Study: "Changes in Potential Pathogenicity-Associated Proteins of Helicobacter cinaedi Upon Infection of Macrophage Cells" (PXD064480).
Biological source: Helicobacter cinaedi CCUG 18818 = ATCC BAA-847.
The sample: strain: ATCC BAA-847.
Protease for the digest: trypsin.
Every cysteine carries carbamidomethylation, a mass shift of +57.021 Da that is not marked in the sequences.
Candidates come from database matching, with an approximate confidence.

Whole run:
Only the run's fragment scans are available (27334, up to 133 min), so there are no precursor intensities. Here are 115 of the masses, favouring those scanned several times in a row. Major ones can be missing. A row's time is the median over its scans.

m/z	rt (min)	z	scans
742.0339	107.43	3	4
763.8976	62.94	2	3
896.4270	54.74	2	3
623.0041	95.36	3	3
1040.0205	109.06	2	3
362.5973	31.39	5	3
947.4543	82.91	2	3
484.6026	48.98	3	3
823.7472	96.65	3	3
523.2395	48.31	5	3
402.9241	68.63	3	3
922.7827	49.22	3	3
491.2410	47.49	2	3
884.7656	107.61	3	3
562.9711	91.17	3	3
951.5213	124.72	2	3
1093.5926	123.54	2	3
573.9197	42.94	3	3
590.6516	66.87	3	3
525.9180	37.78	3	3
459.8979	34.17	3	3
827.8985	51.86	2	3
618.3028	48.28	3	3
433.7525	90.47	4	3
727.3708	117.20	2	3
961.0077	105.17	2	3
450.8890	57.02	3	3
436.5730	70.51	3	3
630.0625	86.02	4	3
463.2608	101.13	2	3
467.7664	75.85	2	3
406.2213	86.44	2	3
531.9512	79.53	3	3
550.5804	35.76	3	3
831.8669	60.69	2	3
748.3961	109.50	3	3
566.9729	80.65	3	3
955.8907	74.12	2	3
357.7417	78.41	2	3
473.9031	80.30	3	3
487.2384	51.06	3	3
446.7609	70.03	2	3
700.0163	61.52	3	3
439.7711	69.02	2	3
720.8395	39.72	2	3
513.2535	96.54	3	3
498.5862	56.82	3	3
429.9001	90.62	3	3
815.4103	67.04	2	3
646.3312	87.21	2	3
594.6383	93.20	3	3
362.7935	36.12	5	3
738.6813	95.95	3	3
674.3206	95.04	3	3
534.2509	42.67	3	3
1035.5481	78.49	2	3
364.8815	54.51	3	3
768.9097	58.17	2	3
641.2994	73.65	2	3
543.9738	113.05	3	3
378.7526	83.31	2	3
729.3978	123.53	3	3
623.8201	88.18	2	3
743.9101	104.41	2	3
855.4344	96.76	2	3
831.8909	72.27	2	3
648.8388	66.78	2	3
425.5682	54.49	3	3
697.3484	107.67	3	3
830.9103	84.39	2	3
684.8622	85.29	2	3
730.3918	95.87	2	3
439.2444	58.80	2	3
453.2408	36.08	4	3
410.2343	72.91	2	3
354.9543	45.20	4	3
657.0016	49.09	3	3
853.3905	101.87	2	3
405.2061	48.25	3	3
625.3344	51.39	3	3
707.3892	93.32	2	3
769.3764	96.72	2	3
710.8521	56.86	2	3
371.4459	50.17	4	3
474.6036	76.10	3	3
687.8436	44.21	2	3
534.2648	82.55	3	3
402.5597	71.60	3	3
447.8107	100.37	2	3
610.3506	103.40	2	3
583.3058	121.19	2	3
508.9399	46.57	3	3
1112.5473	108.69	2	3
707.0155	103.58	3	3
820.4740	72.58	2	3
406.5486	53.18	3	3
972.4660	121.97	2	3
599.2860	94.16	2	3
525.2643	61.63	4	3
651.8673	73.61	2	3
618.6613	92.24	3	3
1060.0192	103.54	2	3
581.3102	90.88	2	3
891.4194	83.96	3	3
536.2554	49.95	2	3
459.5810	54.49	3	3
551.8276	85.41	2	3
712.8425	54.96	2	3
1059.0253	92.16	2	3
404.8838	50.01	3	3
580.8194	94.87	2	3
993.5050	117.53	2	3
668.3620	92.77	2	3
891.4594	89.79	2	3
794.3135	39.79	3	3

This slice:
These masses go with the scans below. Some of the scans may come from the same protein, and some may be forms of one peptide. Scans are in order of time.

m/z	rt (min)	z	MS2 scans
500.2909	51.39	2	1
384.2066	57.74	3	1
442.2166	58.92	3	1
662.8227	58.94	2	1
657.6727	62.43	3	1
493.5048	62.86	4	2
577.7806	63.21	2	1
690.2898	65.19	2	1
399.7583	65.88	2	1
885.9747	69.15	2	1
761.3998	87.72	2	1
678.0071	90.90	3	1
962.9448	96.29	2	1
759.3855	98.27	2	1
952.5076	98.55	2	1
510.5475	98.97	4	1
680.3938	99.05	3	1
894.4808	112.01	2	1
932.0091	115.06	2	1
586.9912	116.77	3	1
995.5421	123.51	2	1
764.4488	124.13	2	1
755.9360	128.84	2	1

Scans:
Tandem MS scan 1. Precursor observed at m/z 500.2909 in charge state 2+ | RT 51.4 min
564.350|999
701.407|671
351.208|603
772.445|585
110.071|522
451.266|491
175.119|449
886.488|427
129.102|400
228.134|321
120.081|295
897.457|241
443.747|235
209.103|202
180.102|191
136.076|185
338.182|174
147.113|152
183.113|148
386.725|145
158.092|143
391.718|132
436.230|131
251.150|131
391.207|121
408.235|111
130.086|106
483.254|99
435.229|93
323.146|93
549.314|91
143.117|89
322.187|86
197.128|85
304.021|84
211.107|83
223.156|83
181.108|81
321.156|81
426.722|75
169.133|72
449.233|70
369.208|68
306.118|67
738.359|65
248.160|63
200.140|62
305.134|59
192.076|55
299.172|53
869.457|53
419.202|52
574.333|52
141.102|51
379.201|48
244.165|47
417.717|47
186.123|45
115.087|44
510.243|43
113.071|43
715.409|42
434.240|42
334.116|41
Matched peaks:
110.071	Imm-H
136.076	Imm-Y
158.092	y1-NH3+
175.119	y1+
181.108	internal AH-CO
200.140	a2+
209.103	internal AH
211.107	b2-NH3+
223.156	internal HL-CO
228.134	b2+
251.150	internal HL
299.172	b3+
321.156	y2-NH3+
322.187	internal AHL
323.146	internal NAH
338.182	y2+
351.208	y5++
386.725	y6++
408.235	a4+
419.202	b4-NH3+
434.240	y3-NH3+
435.229	y7-NH3++
436.230	b4+
443.747	y7++
451.266	y3+
549.314	b5+
564.350	y4+
701.407	y5+
772.445	y6+
869.457	y7-NH3+
886.488	y7+
ID: INAHLLYR [almost certain, 99%]

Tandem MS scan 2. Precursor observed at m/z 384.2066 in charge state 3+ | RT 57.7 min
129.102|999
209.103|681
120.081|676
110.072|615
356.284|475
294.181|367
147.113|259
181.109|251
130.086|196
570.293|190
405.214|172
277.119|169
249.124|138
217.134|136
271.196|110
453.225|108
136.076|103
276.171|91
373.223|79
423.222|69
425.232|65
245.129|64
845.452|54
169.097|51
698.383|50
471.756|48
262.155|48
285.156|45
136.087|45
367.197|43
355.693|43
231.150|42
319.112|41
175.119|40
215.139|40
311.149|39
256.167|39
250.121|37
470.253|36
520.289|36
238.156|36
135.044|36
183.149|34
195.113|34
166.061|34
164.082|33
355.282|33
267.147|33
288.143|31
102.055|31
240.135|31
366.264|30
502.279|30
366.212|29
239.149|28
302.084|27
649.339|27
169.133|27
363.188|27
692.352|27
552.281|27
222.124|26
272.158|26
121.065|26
Matched peaks:
102.055	Imm-E
110.072	Imm-H
120.081	Imm-F
129.102	y1-H2O+
130.086	y1-NH3+
147.113	y1+
169.097	internal AP
181.109	a2+
209.103	b2+
217.134	internal PF-CO
245.129	internal PF
249.124	internal FE-CO
276.171	y2-H2O+
277.119	internal FE
288.143	b3-H2O+
294.181	y2+
355.693	b6-H2O++
373.223	internal PFK
405.214	y3-H2O+
423.222	y3+
425.232	a4+
453.225	b4+
471.756	y7++
520.289	internal PFKF
552.281	y4-H2O+
570.293	y4+
649.339	internal PFKFE
698.383	y5+
845.452	y6+
ID: HAPFKFEFK [almost certain, 99%]

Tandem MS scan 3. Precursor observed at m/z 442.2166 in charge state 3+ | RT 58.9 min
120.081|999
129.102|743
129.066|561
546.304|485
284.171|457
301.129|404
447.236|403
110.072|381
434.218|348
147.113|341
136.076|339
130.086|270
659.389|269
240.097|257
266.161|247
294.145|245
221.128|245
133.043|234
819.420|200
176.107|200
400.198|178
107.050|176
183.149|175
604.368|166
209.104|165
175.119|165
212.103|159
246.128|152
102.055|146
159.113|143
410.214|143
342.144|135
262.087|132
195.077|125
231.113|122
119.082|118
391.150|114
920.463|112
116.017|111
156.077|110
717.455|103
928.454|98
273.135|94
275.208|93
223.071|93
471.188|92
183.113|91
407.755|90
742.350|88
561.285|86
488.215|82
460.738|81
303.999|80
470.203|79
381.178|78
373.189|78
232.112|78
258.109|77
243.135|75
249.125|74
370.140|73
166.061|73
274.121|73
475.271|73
Matched peaks:
102.055	a1+
110.072	Imm-H
120.081	Imm-F
129.102	y1-H2O+
130.086	y1-NH3+
133.043	Imm-C(cam)
136.076	Imm-Y
147.113	y1+
221.128	internal FT-CO
231.113	internal FT-H2O
240.097	b2-H2O+
246.128	internal CI-CO
249.125	internal FT
258.109	b2+
262.087	internal TC
266.161	y2-H2O+
273.135	internal YH-CO
274.121	internal CI
284.171	y2+
301.129	internal YH
373.189	internal CIV
400.198	internal VYH
410.214	y6++
447.236	y3+
460.738	y7++
488.215	b4-H2O+
546.304	y4+
659.389	y5+
819.420	y6+
920.463	y7+
ID: EQFTCIVYHK [almost certain, 99%]

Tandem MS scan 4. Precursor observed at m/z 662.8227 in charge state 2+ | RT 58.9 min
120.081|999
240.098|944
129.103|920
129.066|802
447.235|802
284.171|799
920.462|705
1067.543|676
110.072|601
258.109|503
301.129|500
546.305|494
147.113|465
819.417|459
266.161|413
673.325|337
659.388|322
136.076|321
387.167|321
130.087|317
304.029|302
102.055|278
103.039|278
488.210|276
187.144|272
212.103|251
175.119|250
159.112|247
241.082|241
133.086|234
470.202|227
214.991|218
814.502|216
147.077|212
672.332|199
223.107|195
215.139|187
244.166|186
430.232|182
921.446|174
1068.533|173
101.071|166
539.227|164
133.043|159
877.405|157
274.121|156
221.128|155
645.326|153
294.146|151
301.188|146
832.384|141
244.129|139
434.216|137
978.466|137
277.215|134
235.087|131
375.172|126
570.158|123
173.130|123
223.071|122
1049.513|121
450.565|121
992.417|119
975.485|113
Same neutral mass as scan 3, at another charge and at about the same time. Shared peaks include scan 3's b2+, y1+, y2+, y3+, y4+, y5+, y6+ and y7+.
Matched peaks:
101.071	Imm-Q
102.055	a1+
110.072	Imm-H
120.081	Imm-F
129.103	y1-H2O+
130.087	y1-NH3+
133.043	Imm-C(cam)
136.076	Imm-Y
147.113	y1+
240.098	b2-H2O+
241.082	b2-NH3+
258.109	b2+
266.161	y2-H2O+
274.121	internal CI
284.171	y2+
301.129	internal YH
375.172	internal TCI
387.167	b3-H2O+
447.235	y3+
488.210	b4-H2O+
546.305	y4+
659.388	y5+
819.417	y6+
920.462	y7+
1049.513	y8-H2O+
1067.543	y8+
ID: EQFTCIVYHK [almost certain, 99%]

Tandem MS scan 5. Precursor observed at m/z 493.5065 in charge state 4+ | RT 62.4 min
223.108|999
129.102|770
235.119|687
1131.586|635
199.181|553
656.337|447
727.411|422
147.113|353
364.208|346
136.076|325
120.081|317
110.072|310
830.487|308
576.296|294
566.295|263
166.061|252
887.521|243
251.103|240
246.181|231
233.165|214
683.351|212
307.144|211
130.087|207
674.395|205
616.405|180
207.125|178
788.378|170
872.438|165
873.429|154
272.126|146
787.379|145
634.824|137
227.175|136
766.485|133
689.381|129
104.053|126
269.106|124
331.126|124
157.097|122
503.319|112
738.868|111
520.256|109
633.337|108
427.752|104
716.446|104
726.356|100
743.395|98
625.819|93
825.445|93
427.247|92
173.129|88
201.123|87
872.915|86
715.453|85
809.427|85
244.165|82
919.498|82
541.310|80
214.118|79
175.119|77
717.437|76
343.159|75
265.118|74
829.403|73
Matched peaks:
110.072	Imm-H
129.102	y1-H2O+
130.087	y1-NH3+
136.076	Imm-Y
147.113	y1+
199.181	a2+
227.175	b2+
307.144	y2+
520.256	y4+
566.295	y10++
625.819	y11-H2O++
633.337	y5+
634.824	y11++
683.351	y12++
738.868	y13-H2O++
829.403	y14++
872.915	y15++
919.498	y8+
1131.586	y10+
ID: ILSYEPHPDASKLNVCK [almost certain, 99%]

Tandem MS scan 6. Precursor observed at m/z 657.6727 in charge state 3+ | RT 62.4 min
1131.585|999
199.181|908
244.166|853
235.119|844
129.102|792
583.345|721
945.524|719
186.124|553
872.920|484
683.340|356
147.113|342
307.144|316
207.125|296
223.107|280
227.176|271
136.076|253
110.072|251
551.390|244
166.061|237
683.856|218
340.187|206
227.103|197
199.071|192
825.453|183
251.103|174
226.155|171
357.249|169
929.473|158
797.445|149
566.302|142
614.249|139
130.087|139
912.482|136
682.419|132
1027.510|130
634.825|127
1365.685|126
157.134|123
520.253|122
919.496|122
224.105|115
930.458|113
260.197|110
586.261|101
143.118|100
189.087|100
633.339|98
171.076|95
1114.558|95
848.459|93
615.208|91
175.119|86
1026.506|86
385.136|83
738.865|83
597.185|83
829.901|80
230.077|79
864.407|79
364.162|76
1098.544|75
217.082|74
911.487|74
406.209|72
The same neutral mass as scan 5, at another charge and at about the same time. Shared peaks include scan 5's y4+, y5+, y8+, y10+, y10++, y11++, y12++ and y15++.
Matched peaks:
110.072	Imm-H
129.102	y1-H2O+
130.087	y1-NH3+
136.076	Imm-Y
147.113	y1+
199.181	a2+
227.176	b2+
307.144	y2+
364.162	internal EPH
406.209	y3+
520.253	y4+
566.302	y10++
633.339	y5+
634.825	y11++
683.340	y12++
738.865	y13-H2O++
848.459	y7+
864.407	y15-NH3++
872.920	y15++
919.496	y8+
929.473	y16++
1114.558	y10-NH3+
1131.585	y10+
1365.685	y12+
ID: ILSYEPHPDASKLNVCK [almost certain, 99%]

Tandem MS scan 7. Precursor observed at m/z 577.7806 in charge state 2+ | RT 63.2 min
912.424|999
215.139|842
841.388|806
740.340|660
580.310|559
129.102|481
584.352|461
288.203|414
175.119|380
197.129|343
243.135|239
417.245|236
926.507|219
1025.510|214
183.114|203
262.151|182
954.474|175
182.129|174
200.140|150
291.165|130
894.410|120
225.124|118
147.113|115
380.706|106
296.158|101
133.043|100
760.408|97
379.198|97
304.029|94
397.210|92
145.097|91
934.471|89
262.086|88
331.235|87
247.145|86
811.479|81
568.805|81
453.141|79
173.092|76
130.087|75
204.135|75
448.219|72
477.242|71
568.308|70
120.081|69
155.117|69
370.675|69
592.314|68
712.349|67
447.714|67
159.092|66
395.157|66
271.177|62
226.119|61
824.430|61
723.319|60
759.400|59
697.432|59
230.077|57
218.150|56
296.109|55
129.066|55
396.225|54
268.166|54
Matched peaks:
133.043	Imm-C(cam)
145.097	internal AT-CO
173.092	internal AT
175.119	y1+
215.139	a2+
225.124	b2-H2O+
243.135	b2+
262.086	internal TC
271.177	y2-NH3+
288.203	y2+
296.158	b3-H2O+
370.675	y5++
397.210	b4-H2O+
417.245	y3+
447.714	y7-H2O++
448.219	y7-H2O++ iso1
453.141	internal CYE
580.310	y4+
723.319	y5-NH3+
740.340	y5+
841.388	y6+
894.410	y7-H2O+
912.424	y7+
1025.510	y8+
ID: ELATCYELR [almost certain, 99%]

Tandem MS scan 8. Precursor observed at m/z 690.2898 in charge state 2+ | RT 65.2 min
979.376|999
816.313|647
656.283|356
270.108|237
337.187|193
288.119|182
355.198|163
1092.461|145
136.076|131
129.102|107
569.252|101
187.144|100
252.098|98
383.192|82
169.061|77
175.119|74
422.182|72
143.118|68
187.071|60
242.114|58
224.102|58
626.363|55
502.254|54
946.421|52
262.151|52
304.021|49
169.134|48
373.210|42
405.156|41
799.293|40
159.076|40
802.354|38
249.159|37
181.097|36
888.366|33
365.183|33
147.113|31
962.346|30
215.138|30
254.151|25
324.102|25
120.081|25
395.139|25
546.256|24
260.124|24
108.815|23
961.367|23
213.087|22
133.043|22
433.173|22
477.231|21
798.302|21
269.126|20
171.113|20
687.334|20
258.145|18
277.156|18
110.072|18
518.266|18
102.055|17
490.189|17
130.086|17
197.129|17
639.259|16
Matched peaks:
102.055	a1+
120.081	Imm-F
133.043	Imm-C(cam)
136.076	Imm-Y
159.076	a2+
169.061	b2-H2O+
175.119	y1+
187.071	b2+
187.144	internal TI-CO
197.129	internal TI-H2O
215.138	internal TI
249.159	internal IY-CO
260.124	a3+
262.151	y2+
270.108	b3-H2O+
277.156	internal IY
288.119	b3+
324.102	internal YC
383.192	b4-H2O+
395.139	internal CSF
405.156	y3-NH3+
422.182	y3+
490.189	y7++
546.256	b5-H2O+
569.252	y4+
639.259	y5-NH3+
656.283	y5+
798.302	y6-H2O+
799.293	y6-NH3+
816.313	y6+
961.367	y7-H2O+
962.346	y7-NH3+
979.376	y7+
1092.461	y8+
ID: EGTIYCSFCSR [almost certain, 99%]

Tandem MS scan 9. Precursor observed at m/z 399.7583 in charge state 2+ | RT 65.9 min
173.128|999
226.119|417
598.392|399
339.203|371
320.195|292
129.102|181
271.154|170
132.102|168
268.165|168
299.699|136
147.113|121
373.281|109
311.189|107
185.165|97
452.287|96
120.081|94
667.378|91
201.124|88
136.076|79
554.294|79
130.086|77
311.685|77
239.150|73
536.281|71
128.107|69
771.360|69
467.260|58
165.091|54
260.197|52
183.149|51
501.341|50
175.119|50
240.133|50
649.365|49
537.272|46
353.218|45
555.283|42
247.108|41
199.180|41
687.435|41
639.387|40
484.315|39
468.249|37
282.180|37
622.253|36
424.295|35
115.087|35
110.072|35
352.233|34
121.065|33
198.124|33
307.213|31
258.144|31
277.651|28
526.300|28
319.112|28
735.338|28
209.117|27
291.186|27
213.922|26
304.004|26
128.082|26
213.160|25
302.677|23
Matched peaks:
129.102	y1-H2O+
130.086	y1-NH3+
147.113	y1+
173.128	a2+
201.124	b2+
260.197	y2+
291.186	y5-NH3++
299.699	y5++
339.203	internal IPQ
373.281	y3+
452.287	internal IPQI
484.315	y4-NH3+
501.341	y4+
598.392	y5+
ID: SIPQILK [almost certain, 99%]

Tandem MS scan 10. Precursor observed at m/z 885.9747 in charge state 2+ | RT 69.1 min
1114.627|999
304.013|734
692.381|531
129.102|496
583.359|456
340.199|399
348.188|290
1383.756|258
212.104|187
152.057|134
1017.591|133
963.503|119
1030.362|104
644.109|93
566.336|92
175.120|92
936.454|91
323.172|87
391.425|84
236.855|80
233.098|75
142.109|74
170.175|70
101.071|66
Matched peaks: nothing assigned
ID: no peptide assigned

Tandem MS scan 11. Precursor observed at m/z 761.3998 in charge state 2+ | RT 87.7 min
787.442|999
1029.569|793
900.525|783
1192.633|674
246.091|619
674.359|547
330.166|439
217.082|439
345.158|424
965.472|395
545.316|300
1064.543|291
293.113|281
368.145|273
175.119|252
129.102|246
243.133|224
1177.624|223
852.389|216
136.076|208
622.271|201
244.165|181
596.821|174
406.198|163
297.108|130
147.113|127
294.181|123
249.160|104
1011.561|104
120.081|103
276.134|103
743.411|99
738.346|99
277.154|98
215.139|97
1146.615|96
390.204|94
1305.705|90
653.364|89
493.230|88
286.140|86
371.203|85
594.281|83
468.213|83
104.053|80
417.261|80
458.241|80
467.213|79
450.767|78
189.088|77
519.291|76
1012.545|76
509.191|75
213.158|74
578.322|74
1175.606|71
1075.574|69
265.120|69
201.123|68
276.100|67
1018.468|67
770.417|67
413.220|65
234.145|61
Matched peaks:
136.076	Imm-Y
175.119	y1+
189.088	a2+
215.139	internal EI-CO
217.082	b2+
243.133	internal EI
249.160	internal IY-CO
265.120	internal YE-CO
277.154	internal IY
293.113	internal YE
330.166	b3+
371.203	internal QNK
406.198	internal IYE
417.261	y3+
450.767	y7++
493.230	b4+
545.316	y4+
594.281	a5+
596.821	y9++
622.271	b5+
653.364	y10++
674.359	y5+
770.417	y6-NH3+
787.442	y6+
900.525	y7+
1011.561	y8-H2O+
1012.545	y8-NH3+
1029.569	y8+
1175.606	y9-NH3+
1192.633	y9+
1305.705	y10+
ID: TDIYEILEQNKR [almost certain, 99%]

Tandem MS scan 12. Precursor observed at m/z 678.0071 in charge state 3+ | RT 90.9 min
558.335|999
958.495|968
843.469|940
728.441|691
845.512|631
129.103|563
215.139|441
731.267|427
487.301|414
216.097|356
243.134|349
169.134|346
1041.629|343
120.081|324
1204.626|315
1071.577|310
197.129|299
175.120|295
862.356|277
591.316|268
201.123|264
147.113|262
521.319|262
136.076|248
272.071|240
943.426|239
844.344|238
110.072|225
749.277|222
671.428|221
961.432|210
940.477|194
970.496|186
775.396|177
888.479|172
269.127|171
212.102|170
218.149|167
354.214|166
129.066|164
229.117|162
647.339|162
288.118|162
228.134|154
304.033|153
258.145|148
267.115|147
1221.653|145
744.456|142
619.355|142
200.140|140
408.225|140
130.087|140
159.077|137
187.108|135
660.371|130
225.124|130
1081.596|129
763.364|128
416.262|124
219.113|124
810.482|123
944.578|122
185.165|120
Matched peaks:
175.120	y1+
201.123	internal DI-CO
229.117	internal DI
272.071	b2-H2O+
416.262	y3+
487.301	y4+
558.335	y5+
671.428	y6+
728.441	y7+
731.267	b6-H2O+
749.277	b6+
843.469	y8+
844.344	b7-H2O+
862.356	b7+
940.477	y9-H2O+
943.426	b8-H2O+
958.495	y9+
961.432	b8+
1071.577	y10+
ID: ECESKDIVLDN[Deamidated]GLAAQLR [almost certain, 99%]

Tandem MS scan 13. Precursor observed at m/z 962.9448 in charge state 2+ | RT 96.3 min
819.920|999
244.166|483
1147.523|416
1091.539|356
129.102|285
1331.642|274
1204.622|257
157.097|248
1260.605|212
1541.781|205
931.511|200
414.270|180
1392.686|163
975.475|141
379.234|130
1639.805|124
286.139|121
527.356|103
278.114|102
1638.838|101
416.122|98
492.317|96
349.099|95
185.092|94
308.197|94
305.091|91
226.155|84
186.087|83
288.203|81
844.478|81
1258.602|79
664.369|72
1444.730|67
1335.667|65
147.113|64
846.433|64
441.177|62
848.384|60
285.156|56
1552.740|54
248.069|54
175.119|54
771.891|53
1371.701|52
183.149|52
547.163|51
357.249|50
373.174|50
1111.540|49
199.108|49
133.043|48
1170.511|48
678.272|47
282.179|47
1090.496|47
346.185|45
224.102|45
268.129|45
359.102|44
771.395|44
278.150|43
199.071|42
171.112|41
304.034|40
Matched peaks:
129.102	a2+
133.043	Imm-C(cam)
147.113	y1+
157.097	b2+
226.155	y2-H2O+
244.166	y2+
268.129	b3-H2O+
286.139	b3+
305.091	internal SCG
349.099	internal CGM
357.249	y3+
373.174	b4+
414.270	y4+
527.356	y5+
844.478	y8+
931.511	y9+
1091.539	y10+
1204.622	y11+
1335.667	y12+
1392.686	y13+
ID: GVESCGMLCSSTELGLPK [almost certain, 99%]
Likely co-fragmented peptide: SPTPPIAIGDESVNEELR, charge 2, m/z 962.49; its peaks: y1+ 175.119, b2+ 185.092, y2+ 288.203, b7+ 664.369, y7+ 846.433, y8+ 975.475, y9+ 1090.496, y10+ 1147.523, y11+ 1260.605, y12+ 1331.642, y13+ 1444.730, y14+ 1541.781, y15+ 1638.838

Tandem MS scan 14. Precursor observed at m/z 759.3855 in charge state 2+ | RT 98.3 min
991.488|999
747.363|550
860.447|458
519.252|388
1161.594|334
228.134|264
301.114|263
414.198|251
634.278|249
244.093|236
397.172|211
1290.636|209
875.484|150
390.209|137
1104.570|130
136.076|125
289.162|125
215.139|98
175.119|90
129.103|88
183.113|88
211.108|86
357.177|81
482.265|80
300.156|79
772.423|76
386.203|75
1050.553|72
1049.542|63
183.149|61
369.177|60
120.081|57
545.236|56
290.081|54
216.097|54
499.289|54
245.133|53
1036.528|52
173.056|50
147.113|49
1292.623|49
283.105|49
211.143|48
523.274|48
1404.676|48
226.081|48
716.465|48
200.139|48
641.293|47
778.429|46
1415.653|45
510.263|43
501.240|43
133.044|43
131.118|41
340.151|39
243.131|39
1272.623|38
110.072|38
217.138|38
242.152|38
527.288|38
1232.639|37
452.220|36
Matched peaks:
175.119	y1+
200.139	a2+
211.108	b2-NH3+
216.097	internal SAG
217.138	internal IM-CO
226.081	internal NE-H2O
228.134	b2+
244.093	internal NE
245.133	internal IM
283.105	internal NEG-H2O
300.156	internal EGI
301.114	internal NEG
340.151	b3-NH3+
357.177	b3+
386.203	a4+
390.209	y4+
397.172	b4-NH3+
414.198	b4+
499.289	a5+
501.240	y5-H2O+
519.252	y5+
527.288	b5+
634.278	y6+
641.293	b6-NH3+
747.363	y7+
860.447	y8+
991.488	y9+
1104.570	y10+
1161.594	y11+
1272.623	y12-H2O+
1290.636	y12+
1404.676	y13+
ID: INEGIMILDESAGR [almost certain, 99%]

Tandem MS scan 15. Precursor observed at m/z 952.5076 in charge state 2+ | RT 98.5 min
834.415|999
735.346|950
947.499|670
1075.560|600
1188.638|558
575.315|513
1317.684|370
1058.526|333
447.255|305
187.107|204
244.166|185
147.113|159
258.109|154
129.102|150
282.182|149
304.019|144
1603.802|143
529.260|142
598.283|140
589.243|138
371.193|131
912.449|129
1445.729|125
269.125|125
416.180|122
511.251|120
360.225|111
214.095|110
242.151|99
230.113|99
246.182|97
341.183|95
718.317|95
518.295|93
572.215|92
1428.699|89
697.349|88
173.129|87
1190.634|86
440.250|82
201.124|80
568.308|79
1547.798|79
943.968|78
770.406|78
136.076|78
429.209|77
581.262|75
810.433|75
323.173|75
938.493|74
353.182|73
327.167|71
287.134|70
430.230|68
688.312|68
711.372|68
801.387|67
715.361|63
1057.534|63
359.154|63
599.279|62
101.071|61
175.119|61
Matched peaks:
101.071	Imm-Q
129.102	y1-H2O+
147.113	y1+
173.129	internal SI-CO
187.107	b2+
201.124	internal SI
230.113	internal TQ
242.151	internal LQ
246.182	y2+
258.109	internal QE
269.125	internal GTQ-H2O
282.182	b3-H2O+
287.134	internal GTQ
353.182	internal QEL-H2O
359.154	internal TQE
360.225	y3+
371.193	internal QEL
416.180	internal GTQE
430.230	y4-NH3+
440.250	b5-H2O+
447.255	y4+
518.295	y5+
568.308	b6-H2O+
575.315	y6+
697.349	b7-H2O+
715.361	b7+
718.317	y7-NH3+
735.346	y7+
810.433	b8-H2O+
834.415	y8+
938.493	b9-H2O+
947.499	y9+
1057.534	y10-H2O+
1058.526	y10-NH3+
1075.560	y10+
1188.638	y11+
1317.684	y12+
1428.699	y13-NH3+
1445.729	y13+
1603.802	y15+
ID: VSIGTQELQIVCGASNVK selected as M+1 [almost certain, 99%]

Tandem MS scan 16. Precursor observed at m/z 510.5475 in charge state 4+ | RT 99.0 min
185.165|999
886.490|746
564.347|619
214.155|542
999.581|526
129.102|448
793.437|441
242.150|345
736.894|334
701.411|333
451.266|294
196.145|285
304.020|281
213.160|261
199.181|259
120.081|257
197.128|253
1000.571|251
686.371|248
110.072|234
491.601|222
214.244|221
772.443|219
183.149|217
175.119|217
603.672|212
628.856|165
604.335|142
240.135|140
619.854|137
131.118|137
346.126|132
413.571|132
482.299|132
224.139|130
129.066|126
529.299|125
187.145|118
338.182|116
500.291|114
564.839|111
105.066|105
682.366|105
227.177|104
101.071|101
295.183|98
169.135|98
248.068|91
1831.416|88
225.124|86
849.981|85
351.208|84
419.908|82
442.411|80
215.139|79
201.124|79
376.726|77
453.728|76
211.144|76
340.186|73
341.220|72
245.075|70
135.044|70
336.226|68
Relative to scan 1, the neutral mass is about 1039.59 Da heavier. The peaks in common include scan 1's y1+, y2+, y3+, y4+, y5+, y5++, y6+ and y7+.
Matched peaks:
101.071	Imm-Q
110.072	Imm-H
175.119	y1+
185.165	a2+
187.145	internal LT-CO
197.128	internal LT-H2O
199.181	internal IL-CO
213.160	b2+
214.155	internal LQ-CO
215.139	internal LT
227.177	internal IL
242.150	internal LQ
245.075	internal DE
338.182	y2+
341.220	b3+
346.126	internal TDE
351.208	y5++
451.266	y3+
491.601	y12+++
500.291	y8++
529.299	y13+++
564.347	y4+
619.854	y10-H2O++
628.856	y10++
686.371	y11++
701.411	y5+
736.894	y12++
772.443	y6+
793.437	y13++
849.981	y14++
886.490	y7+
999.581	y8+
ID: VLQILTDEKINAHLLYR [almost certain, 99%]

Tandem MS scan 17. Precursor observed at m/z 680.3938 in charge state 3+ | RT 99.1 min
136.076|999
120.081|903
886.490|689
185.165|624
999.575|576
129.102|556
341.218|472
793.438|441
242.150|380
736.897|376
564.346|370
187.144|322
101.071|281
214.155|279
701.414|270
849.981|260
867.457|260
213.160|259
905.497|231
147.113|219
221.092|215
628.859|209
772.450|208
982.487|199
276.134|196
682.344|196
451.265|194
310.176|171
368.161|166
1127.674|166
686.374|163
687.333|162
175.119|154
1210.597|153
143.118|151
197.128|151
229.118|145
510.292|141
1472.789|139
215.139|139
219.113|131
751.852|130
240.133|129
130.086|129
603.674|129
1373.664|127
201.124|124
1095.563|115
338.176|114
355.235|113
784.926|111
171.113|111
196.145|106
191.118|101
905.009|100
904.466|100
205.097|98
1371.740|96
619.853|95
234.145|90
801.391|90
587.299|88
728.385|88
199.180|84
Same neutral mass as scan 16, at another charge and at about the same time. Recurring here: scan 16's y6+, y7+, y8+, y10++, y11++, y12++, y13++ and y14++.
Matched peaks:
101.071	Imm-Q
136.076	Imm-Y
175.119	y1+
185.165	a2+
187.144	internal LT-CO
197.128	internal LT-H2O
213.160	b2+
214.155	internal LQ-CO
215.139	internal LT
242.150	internal LQ
341.218	b3+
355.235	internal LQI
451.265	y3+
564.346	y4+
619.853	y10-H2O++
628.859	y10++
686.374	y11++
701.414	y5+
728.385	y12-NH3++
736.897	y12++
772.450	y6+
784.926	y13-NH3++
793.438	y13++
849.981	y14++
886.490	y7+
905.009	y15-H2O++
905.497	y15-NH3++
999.575	y8+
1127.674	y9+
1371.740	y11+
1472.789	y12+
ID: VLQILTDEKINAHLLYR [almost certain, 99%]

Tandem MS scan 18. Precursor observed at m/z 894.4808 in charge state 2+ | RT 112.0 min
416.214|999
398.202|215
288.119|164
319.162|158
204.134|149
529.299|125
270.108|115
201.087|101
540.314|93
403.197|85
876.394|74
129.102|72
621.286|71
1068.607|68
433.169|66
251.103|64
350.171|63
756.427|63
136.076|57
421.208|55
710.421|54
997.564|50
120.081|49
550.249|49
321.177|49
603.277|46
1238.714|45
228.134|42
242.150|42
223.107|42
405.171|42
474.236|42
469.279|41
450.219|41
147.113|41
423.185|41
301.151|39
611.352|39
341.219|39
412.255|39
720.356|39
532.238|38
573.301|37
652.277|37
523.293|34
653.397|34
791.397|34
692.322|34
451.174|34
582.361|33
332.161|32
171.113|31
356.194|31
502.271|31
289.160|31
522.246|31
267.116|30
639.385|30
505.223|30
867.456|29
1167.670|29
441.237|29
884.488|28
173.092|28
Matched peaks:
129.102	y1-H2O+
136.076	Imm-Y
147.113	y1+
171.113	internal VA
173.092	a2+
201.087	b2+
204.134	y2+
223.107	internal SY-CO
228.134	internal GAV
242.150	internal LQ
251.103	internal SY
270.108	b3-H2O+
288.119	b3+
301.151	y3-H2O+
319.162	y3+
332.161	internal SYV-H2O
341.219	internal VAVA
350.171	internal SYV
356.194	internal QGAV
398.202	y4-H2O+
412.255	internal VALQ
416.214	y4+
421.208	internal SYVA
433.169	b4-H2O+
529.299	y5+
532.238	b5-H2O+
550.249	b5+
603.277	b6-H2O+
621.286	b6+
720.356	b7+
756.427	y8+
791.397	b8+
867.456	y9-NH3+
884.488	y9+
997.564	y10+
1068.607	y11+
1167.670	y12+
1238.714	y13+
ID: AESYVAVALQGAVIPN[Deamidated]GK [almost certain, 99%]

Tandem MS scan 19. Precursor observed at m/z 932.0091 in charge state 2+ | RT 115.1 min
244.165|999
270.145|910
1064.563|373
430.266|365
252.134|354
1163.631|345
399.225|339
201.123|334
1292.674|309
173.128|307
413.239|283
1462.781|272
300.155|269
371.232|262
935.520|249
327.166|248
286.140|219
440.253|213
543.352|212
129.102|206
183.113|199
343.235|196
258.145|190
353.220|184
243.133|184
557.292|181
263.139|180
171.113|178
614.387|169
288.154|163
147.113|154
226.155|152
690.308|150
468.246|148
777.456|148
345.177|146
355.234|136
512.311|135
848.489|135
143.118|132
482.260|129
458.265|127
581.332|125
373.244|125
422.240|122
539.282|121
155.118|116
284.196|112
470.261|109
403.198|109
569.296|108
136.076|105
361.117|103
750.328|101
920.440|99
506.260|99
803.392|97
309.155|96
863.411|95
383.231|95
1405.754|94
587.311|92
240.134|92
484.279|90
Matched peaks:
129.102	y1-H2O+
136.076	Imm-Y
143.118	internal IG-CO
147.113	y1+
171.113	internal IG
173.128	a2+
183.113	b2-H2O+
201.123	b2+
226.155	y2-H2O+
240.134	internal SIG-H2O
243.133	internal LE
244.165	y2+
258.145	internal SIG
270.145	b3-H2O+
284.196	internal IGL
288.154	b3+
300.155	internal GLE
343.235	y3+
345.177	internal SSIG
371.232	internal SIGL
383.231	b4-H2O+
399.225	internal GLEV
413.239	y4-NH3+
430.266	y4+
440.253	b5-H2O+
458.265	b5+
543.352	y5+
614.387	y6+
777.456	y7+
848.489	y8+
935.520	y9+
1064.563	y10+
1163.631	y11+
1292.674	y12+
1405.754	y13+
1462.781	y14+
ID: LSSIGLEVESAYALSVPK [almost certain, 99%]

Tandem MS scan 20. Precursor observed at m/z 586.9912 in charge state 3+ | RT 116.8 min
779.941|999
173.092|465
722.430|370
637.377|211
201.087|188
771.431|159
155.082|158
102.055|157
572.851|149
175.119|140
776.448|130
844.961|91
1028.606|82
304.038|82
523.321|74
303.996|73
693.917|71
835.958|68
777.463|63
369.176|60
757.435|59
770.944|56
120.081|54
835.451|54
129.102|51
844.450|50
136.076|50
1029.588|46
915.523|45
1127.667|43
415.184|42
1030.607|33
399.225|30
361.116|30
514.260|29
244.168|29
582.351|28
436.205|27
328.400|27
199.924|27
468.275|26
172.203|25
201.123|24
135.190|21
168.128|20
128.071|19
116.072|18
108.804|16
Matched peaks:
102.055	Imm-E
120.081	Imm-F
173.092	a2+
175.119	y1+
201.087	b2+
399.225	internal GLEV
415.184	internal EN[Deamidated]GL
436.205	y3-NH3+
523.321	y8++
572.851	y9++
637.377	y10++
693.917	y11++
722.430	y12++
770.944	y13-H2O++
771.431	y13-NH3++
776.448	y6+
779.941	y13++
835.451	y14-H2O++
835.958	y14-NH3++
915.523	y7-NH3+
1028.606	y8-NH3+
1127.667	y9-NH3+
ID: AEN[Deamidated]GLEVIRPLIFMR [highly likely, 90%]

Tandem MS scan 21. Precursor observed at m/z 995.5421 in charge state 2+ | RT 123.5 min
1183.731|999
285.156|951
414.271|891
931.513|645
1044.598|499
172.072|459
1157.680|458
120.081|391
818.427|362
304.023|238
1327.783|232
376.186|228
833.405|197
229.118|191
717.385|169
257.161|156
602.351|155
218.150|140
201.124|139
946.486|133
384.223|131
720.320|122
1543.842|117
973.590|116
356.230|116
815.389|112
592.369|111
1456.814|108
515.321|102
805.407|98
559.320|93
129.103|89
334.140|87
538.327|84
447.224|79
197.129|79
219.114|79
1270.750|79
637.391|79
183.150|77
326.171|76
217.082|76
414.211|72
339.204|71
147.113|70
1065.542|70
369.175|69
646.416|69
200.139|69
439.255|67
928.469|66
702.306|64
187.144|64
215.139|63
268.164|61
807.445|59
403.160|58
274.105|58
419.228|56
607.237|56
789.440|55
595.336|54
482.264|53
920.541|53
Matched peaks:
120.081	Imm-F
129.103	y1-H2O+
147.113	y1+
187.144	internal LT-CO
197.129	internal PV
200.139	y2-H2O+
201.124	a2+
215.139	internal LT
217.082	internal SE
218.150	y2+
219.114	internal FA
229.118	b2+
268.164	internal PVA
274.105	internal SEG
334.140	internal DFA
376.186	b3+
414.271	y4+
419.228	a4+
447.224	b4+
515.321	y5+
602.351	y6+
702.306	b7-H2O+
717.385	y7+
720.320	b7+
805.407	a8+
815.389	b8-H2O+
818.427	y8+
833.405	b8+
928.469	b9-H2O+
931.513	y9+
946.486	b9+
1044.598	y10+
1157.680	y11+
1270.750	y12+
1327.783	y13+
1456.814	y14+
1543.842	y15+
ID: LDFASEGLLILTDSTPVAK [almost certain, 99%]

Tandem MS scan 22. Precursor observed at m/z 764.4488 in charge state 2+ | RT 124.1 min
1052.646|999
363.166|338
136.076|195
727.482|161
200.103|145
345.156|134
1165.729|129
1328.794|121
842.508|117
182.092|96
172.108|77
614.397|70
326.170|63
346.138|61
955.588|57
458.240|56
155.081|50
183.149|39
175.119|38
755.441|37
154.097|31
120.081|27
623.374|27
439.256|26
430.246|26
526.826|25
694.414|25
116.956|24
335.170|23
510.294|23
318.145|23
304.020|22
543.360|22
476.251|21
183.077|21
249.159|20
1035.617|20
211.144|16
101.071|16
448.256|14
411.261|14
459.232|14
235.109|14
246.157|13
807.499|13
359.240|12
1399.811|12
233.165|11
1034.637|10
Matched peaks:
101.071	a1+
136.076	Imm-Y
172.108	a2+
175.119	y1+
182.092	b2-H2O+
183.077	b2-NH3+
183.149	internal LP-CO
200.103	b2+
211.144	internal LP
235.109	internal AY
246.157	y2+
326.170	internal PLD
335.170	a3+
345.156	b3-H2O+
346.138	b3-NH3+
359.240	y3+
363.166	b3+
439.256	internal LPLD
448.256	a4+
458.240	b4-H2O+
476.251	b4+
510.294	internal PLDIA
526.826	y10++
543.360	y5+
614.397	y6+
623.374	internal PLDIAL
727.482	y7+
755.441	precursor-H2O++
842.508	y8+
955.588	y9+
1034.637	y10-H2O+
1035.617	y10-NH3+
1052.646	y10+
1165.729	y11+
1328.794	y12+
ID: QAYLPLDIALALAR [almost certain, 99%]

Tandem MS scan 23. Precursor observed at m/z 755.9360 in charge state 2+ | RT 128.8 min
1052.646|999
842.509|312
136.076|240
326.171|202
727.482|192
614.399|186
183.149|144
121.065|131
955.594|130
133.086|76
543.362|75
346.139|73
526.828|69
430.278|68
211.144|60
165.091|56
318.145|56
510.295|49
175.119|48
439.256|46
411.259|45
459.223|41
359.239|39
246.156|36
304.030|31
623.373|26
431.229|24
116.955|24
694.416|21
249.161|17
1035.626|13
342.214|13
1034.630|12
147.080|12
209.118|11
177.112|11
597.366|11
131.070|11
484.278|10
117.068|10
Against scan 22, the neutral mass is about 17.03 Da lighter. Recurring here: that scan's y3+, y5+, y6+, y7+, y8+, y9+, y10+ and y10++. Shifted by that mass: that scan's b3+ to 346.139, b4+ to 459.223.
Matched peaks:
136.076	Imm-Y
175.119	y1+
183.149	internal LP-CO
211.144	internal LP
246.156	y2+
318.145	a3+
326.171	internal PLD
342.214	y3-NH3+
346.139	b3+
359.239	y3+
430.278	y4+
431.229	a4+
439.256	internal LPLD
459.223	b4+
510.295	internal PLDIA
526.828	y10++
543.362	y5+
597.366	y6-NH3+
614.399	y6+
623.373	internal PLDIAL
727.482	y7+
842.509	y8+
955.594	y9+
1034.630	y10-H2O+
1035.626	y10-NH3+
1052.646	y10+
ID: [Gln->pyro-Glu]-QAYLPLDIALALAR [almost certain, 99%]

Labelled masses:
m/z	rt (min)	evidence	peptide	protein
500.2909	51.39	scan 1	INAHLLYR	pheT
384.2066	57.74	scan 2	HAPFKFEFK	PP-loop family protein (A0ABN0BC56)
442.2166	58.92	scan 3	EQFTCIVYHK	Pseudouridine synthase (A0AAI8MQ77)
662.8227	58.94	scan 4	EQFTCIVYHK	Pseudouridine synthase (A0AAI8MQ77)
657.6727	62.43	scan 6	ILSYEPHPDASKLNVCK	pheT
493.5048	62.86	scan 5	ILSYEPHPDASKLNVCK	pheT
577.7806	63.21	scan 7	ELATCYELR	pheT
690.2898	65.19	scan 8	EGTIYCSFCSR	PP-loop family protein (A0ABN0BC56)
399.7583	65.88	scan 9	SIPQILK	Pseudouridine synthase (A0AAI8MQ77)
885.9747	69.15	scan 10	unassigned	-
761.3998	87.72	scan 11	TDIYEILEQNKR	PP-loop family protein (A0ABN0BC56)
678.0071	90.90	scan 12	ECESKDIVLDN[Deamidated]GLAAQLR	pheT
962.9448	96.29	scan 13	GVESCGMLCSSTELGLPK	pheT
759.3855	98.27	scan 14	INEGIMILDESAGR	pheT
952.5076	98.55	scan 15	VSIGTQELQIVCGASNVK selected as M+1	pheT
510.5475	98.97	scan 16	VLQILTDEKINAHLLYR	pheT
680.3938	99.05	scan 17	VLQILTDEKINAHLLYR	pheT
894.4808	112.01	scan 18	AESYVAVALQGAVIPN[Deamidated]GK	pheT
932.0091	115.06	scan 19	LSSIGLEVESAYALSVPK	pheT
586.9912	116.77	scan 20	AEN[Deamidated]GLEVIRPLIFMR	PP-loop family protein (A0ABN0BC56)
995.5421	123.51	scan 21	LDFASEGLLILTDSTPVAK	Pseudouridine synthase (A0AAI8MQ77)
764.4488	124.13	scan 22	QAYLPLDIALALAR	pheT
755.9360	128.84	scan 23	[Gln->pyro-Glu]-QAYLPLDIALALAR	pheT

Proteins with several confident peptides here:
- Scans 1, 5, 6, 7, 12, 13, 14, 15, 16, 17, 18, 19, 22 and 23: 11 peptides of Phenylalanine--tRNA ligase beta subunit (pheT, A0AAI8MMG0). These scans cover residues 26-43, 50-102, 115-146, 184-192, 210-226, 232-245 and 276-293 of its 795 residues.
- Scans 2, 8, 11 and 20: 4 peptides of PP-loop family protein (HCCG_01574, A0ABN0BC56). These scans cover residues 73-81, 112-134 and 184-198 of its 274 residues.
- Scans 3, 4, 9 and 21: 3 peptides of Pseudouridine synthase (HCBAA847_2160, A0AAI8MQ77). These scans cover residues 57-66, 100-118 and 260-266 of its 269 residues.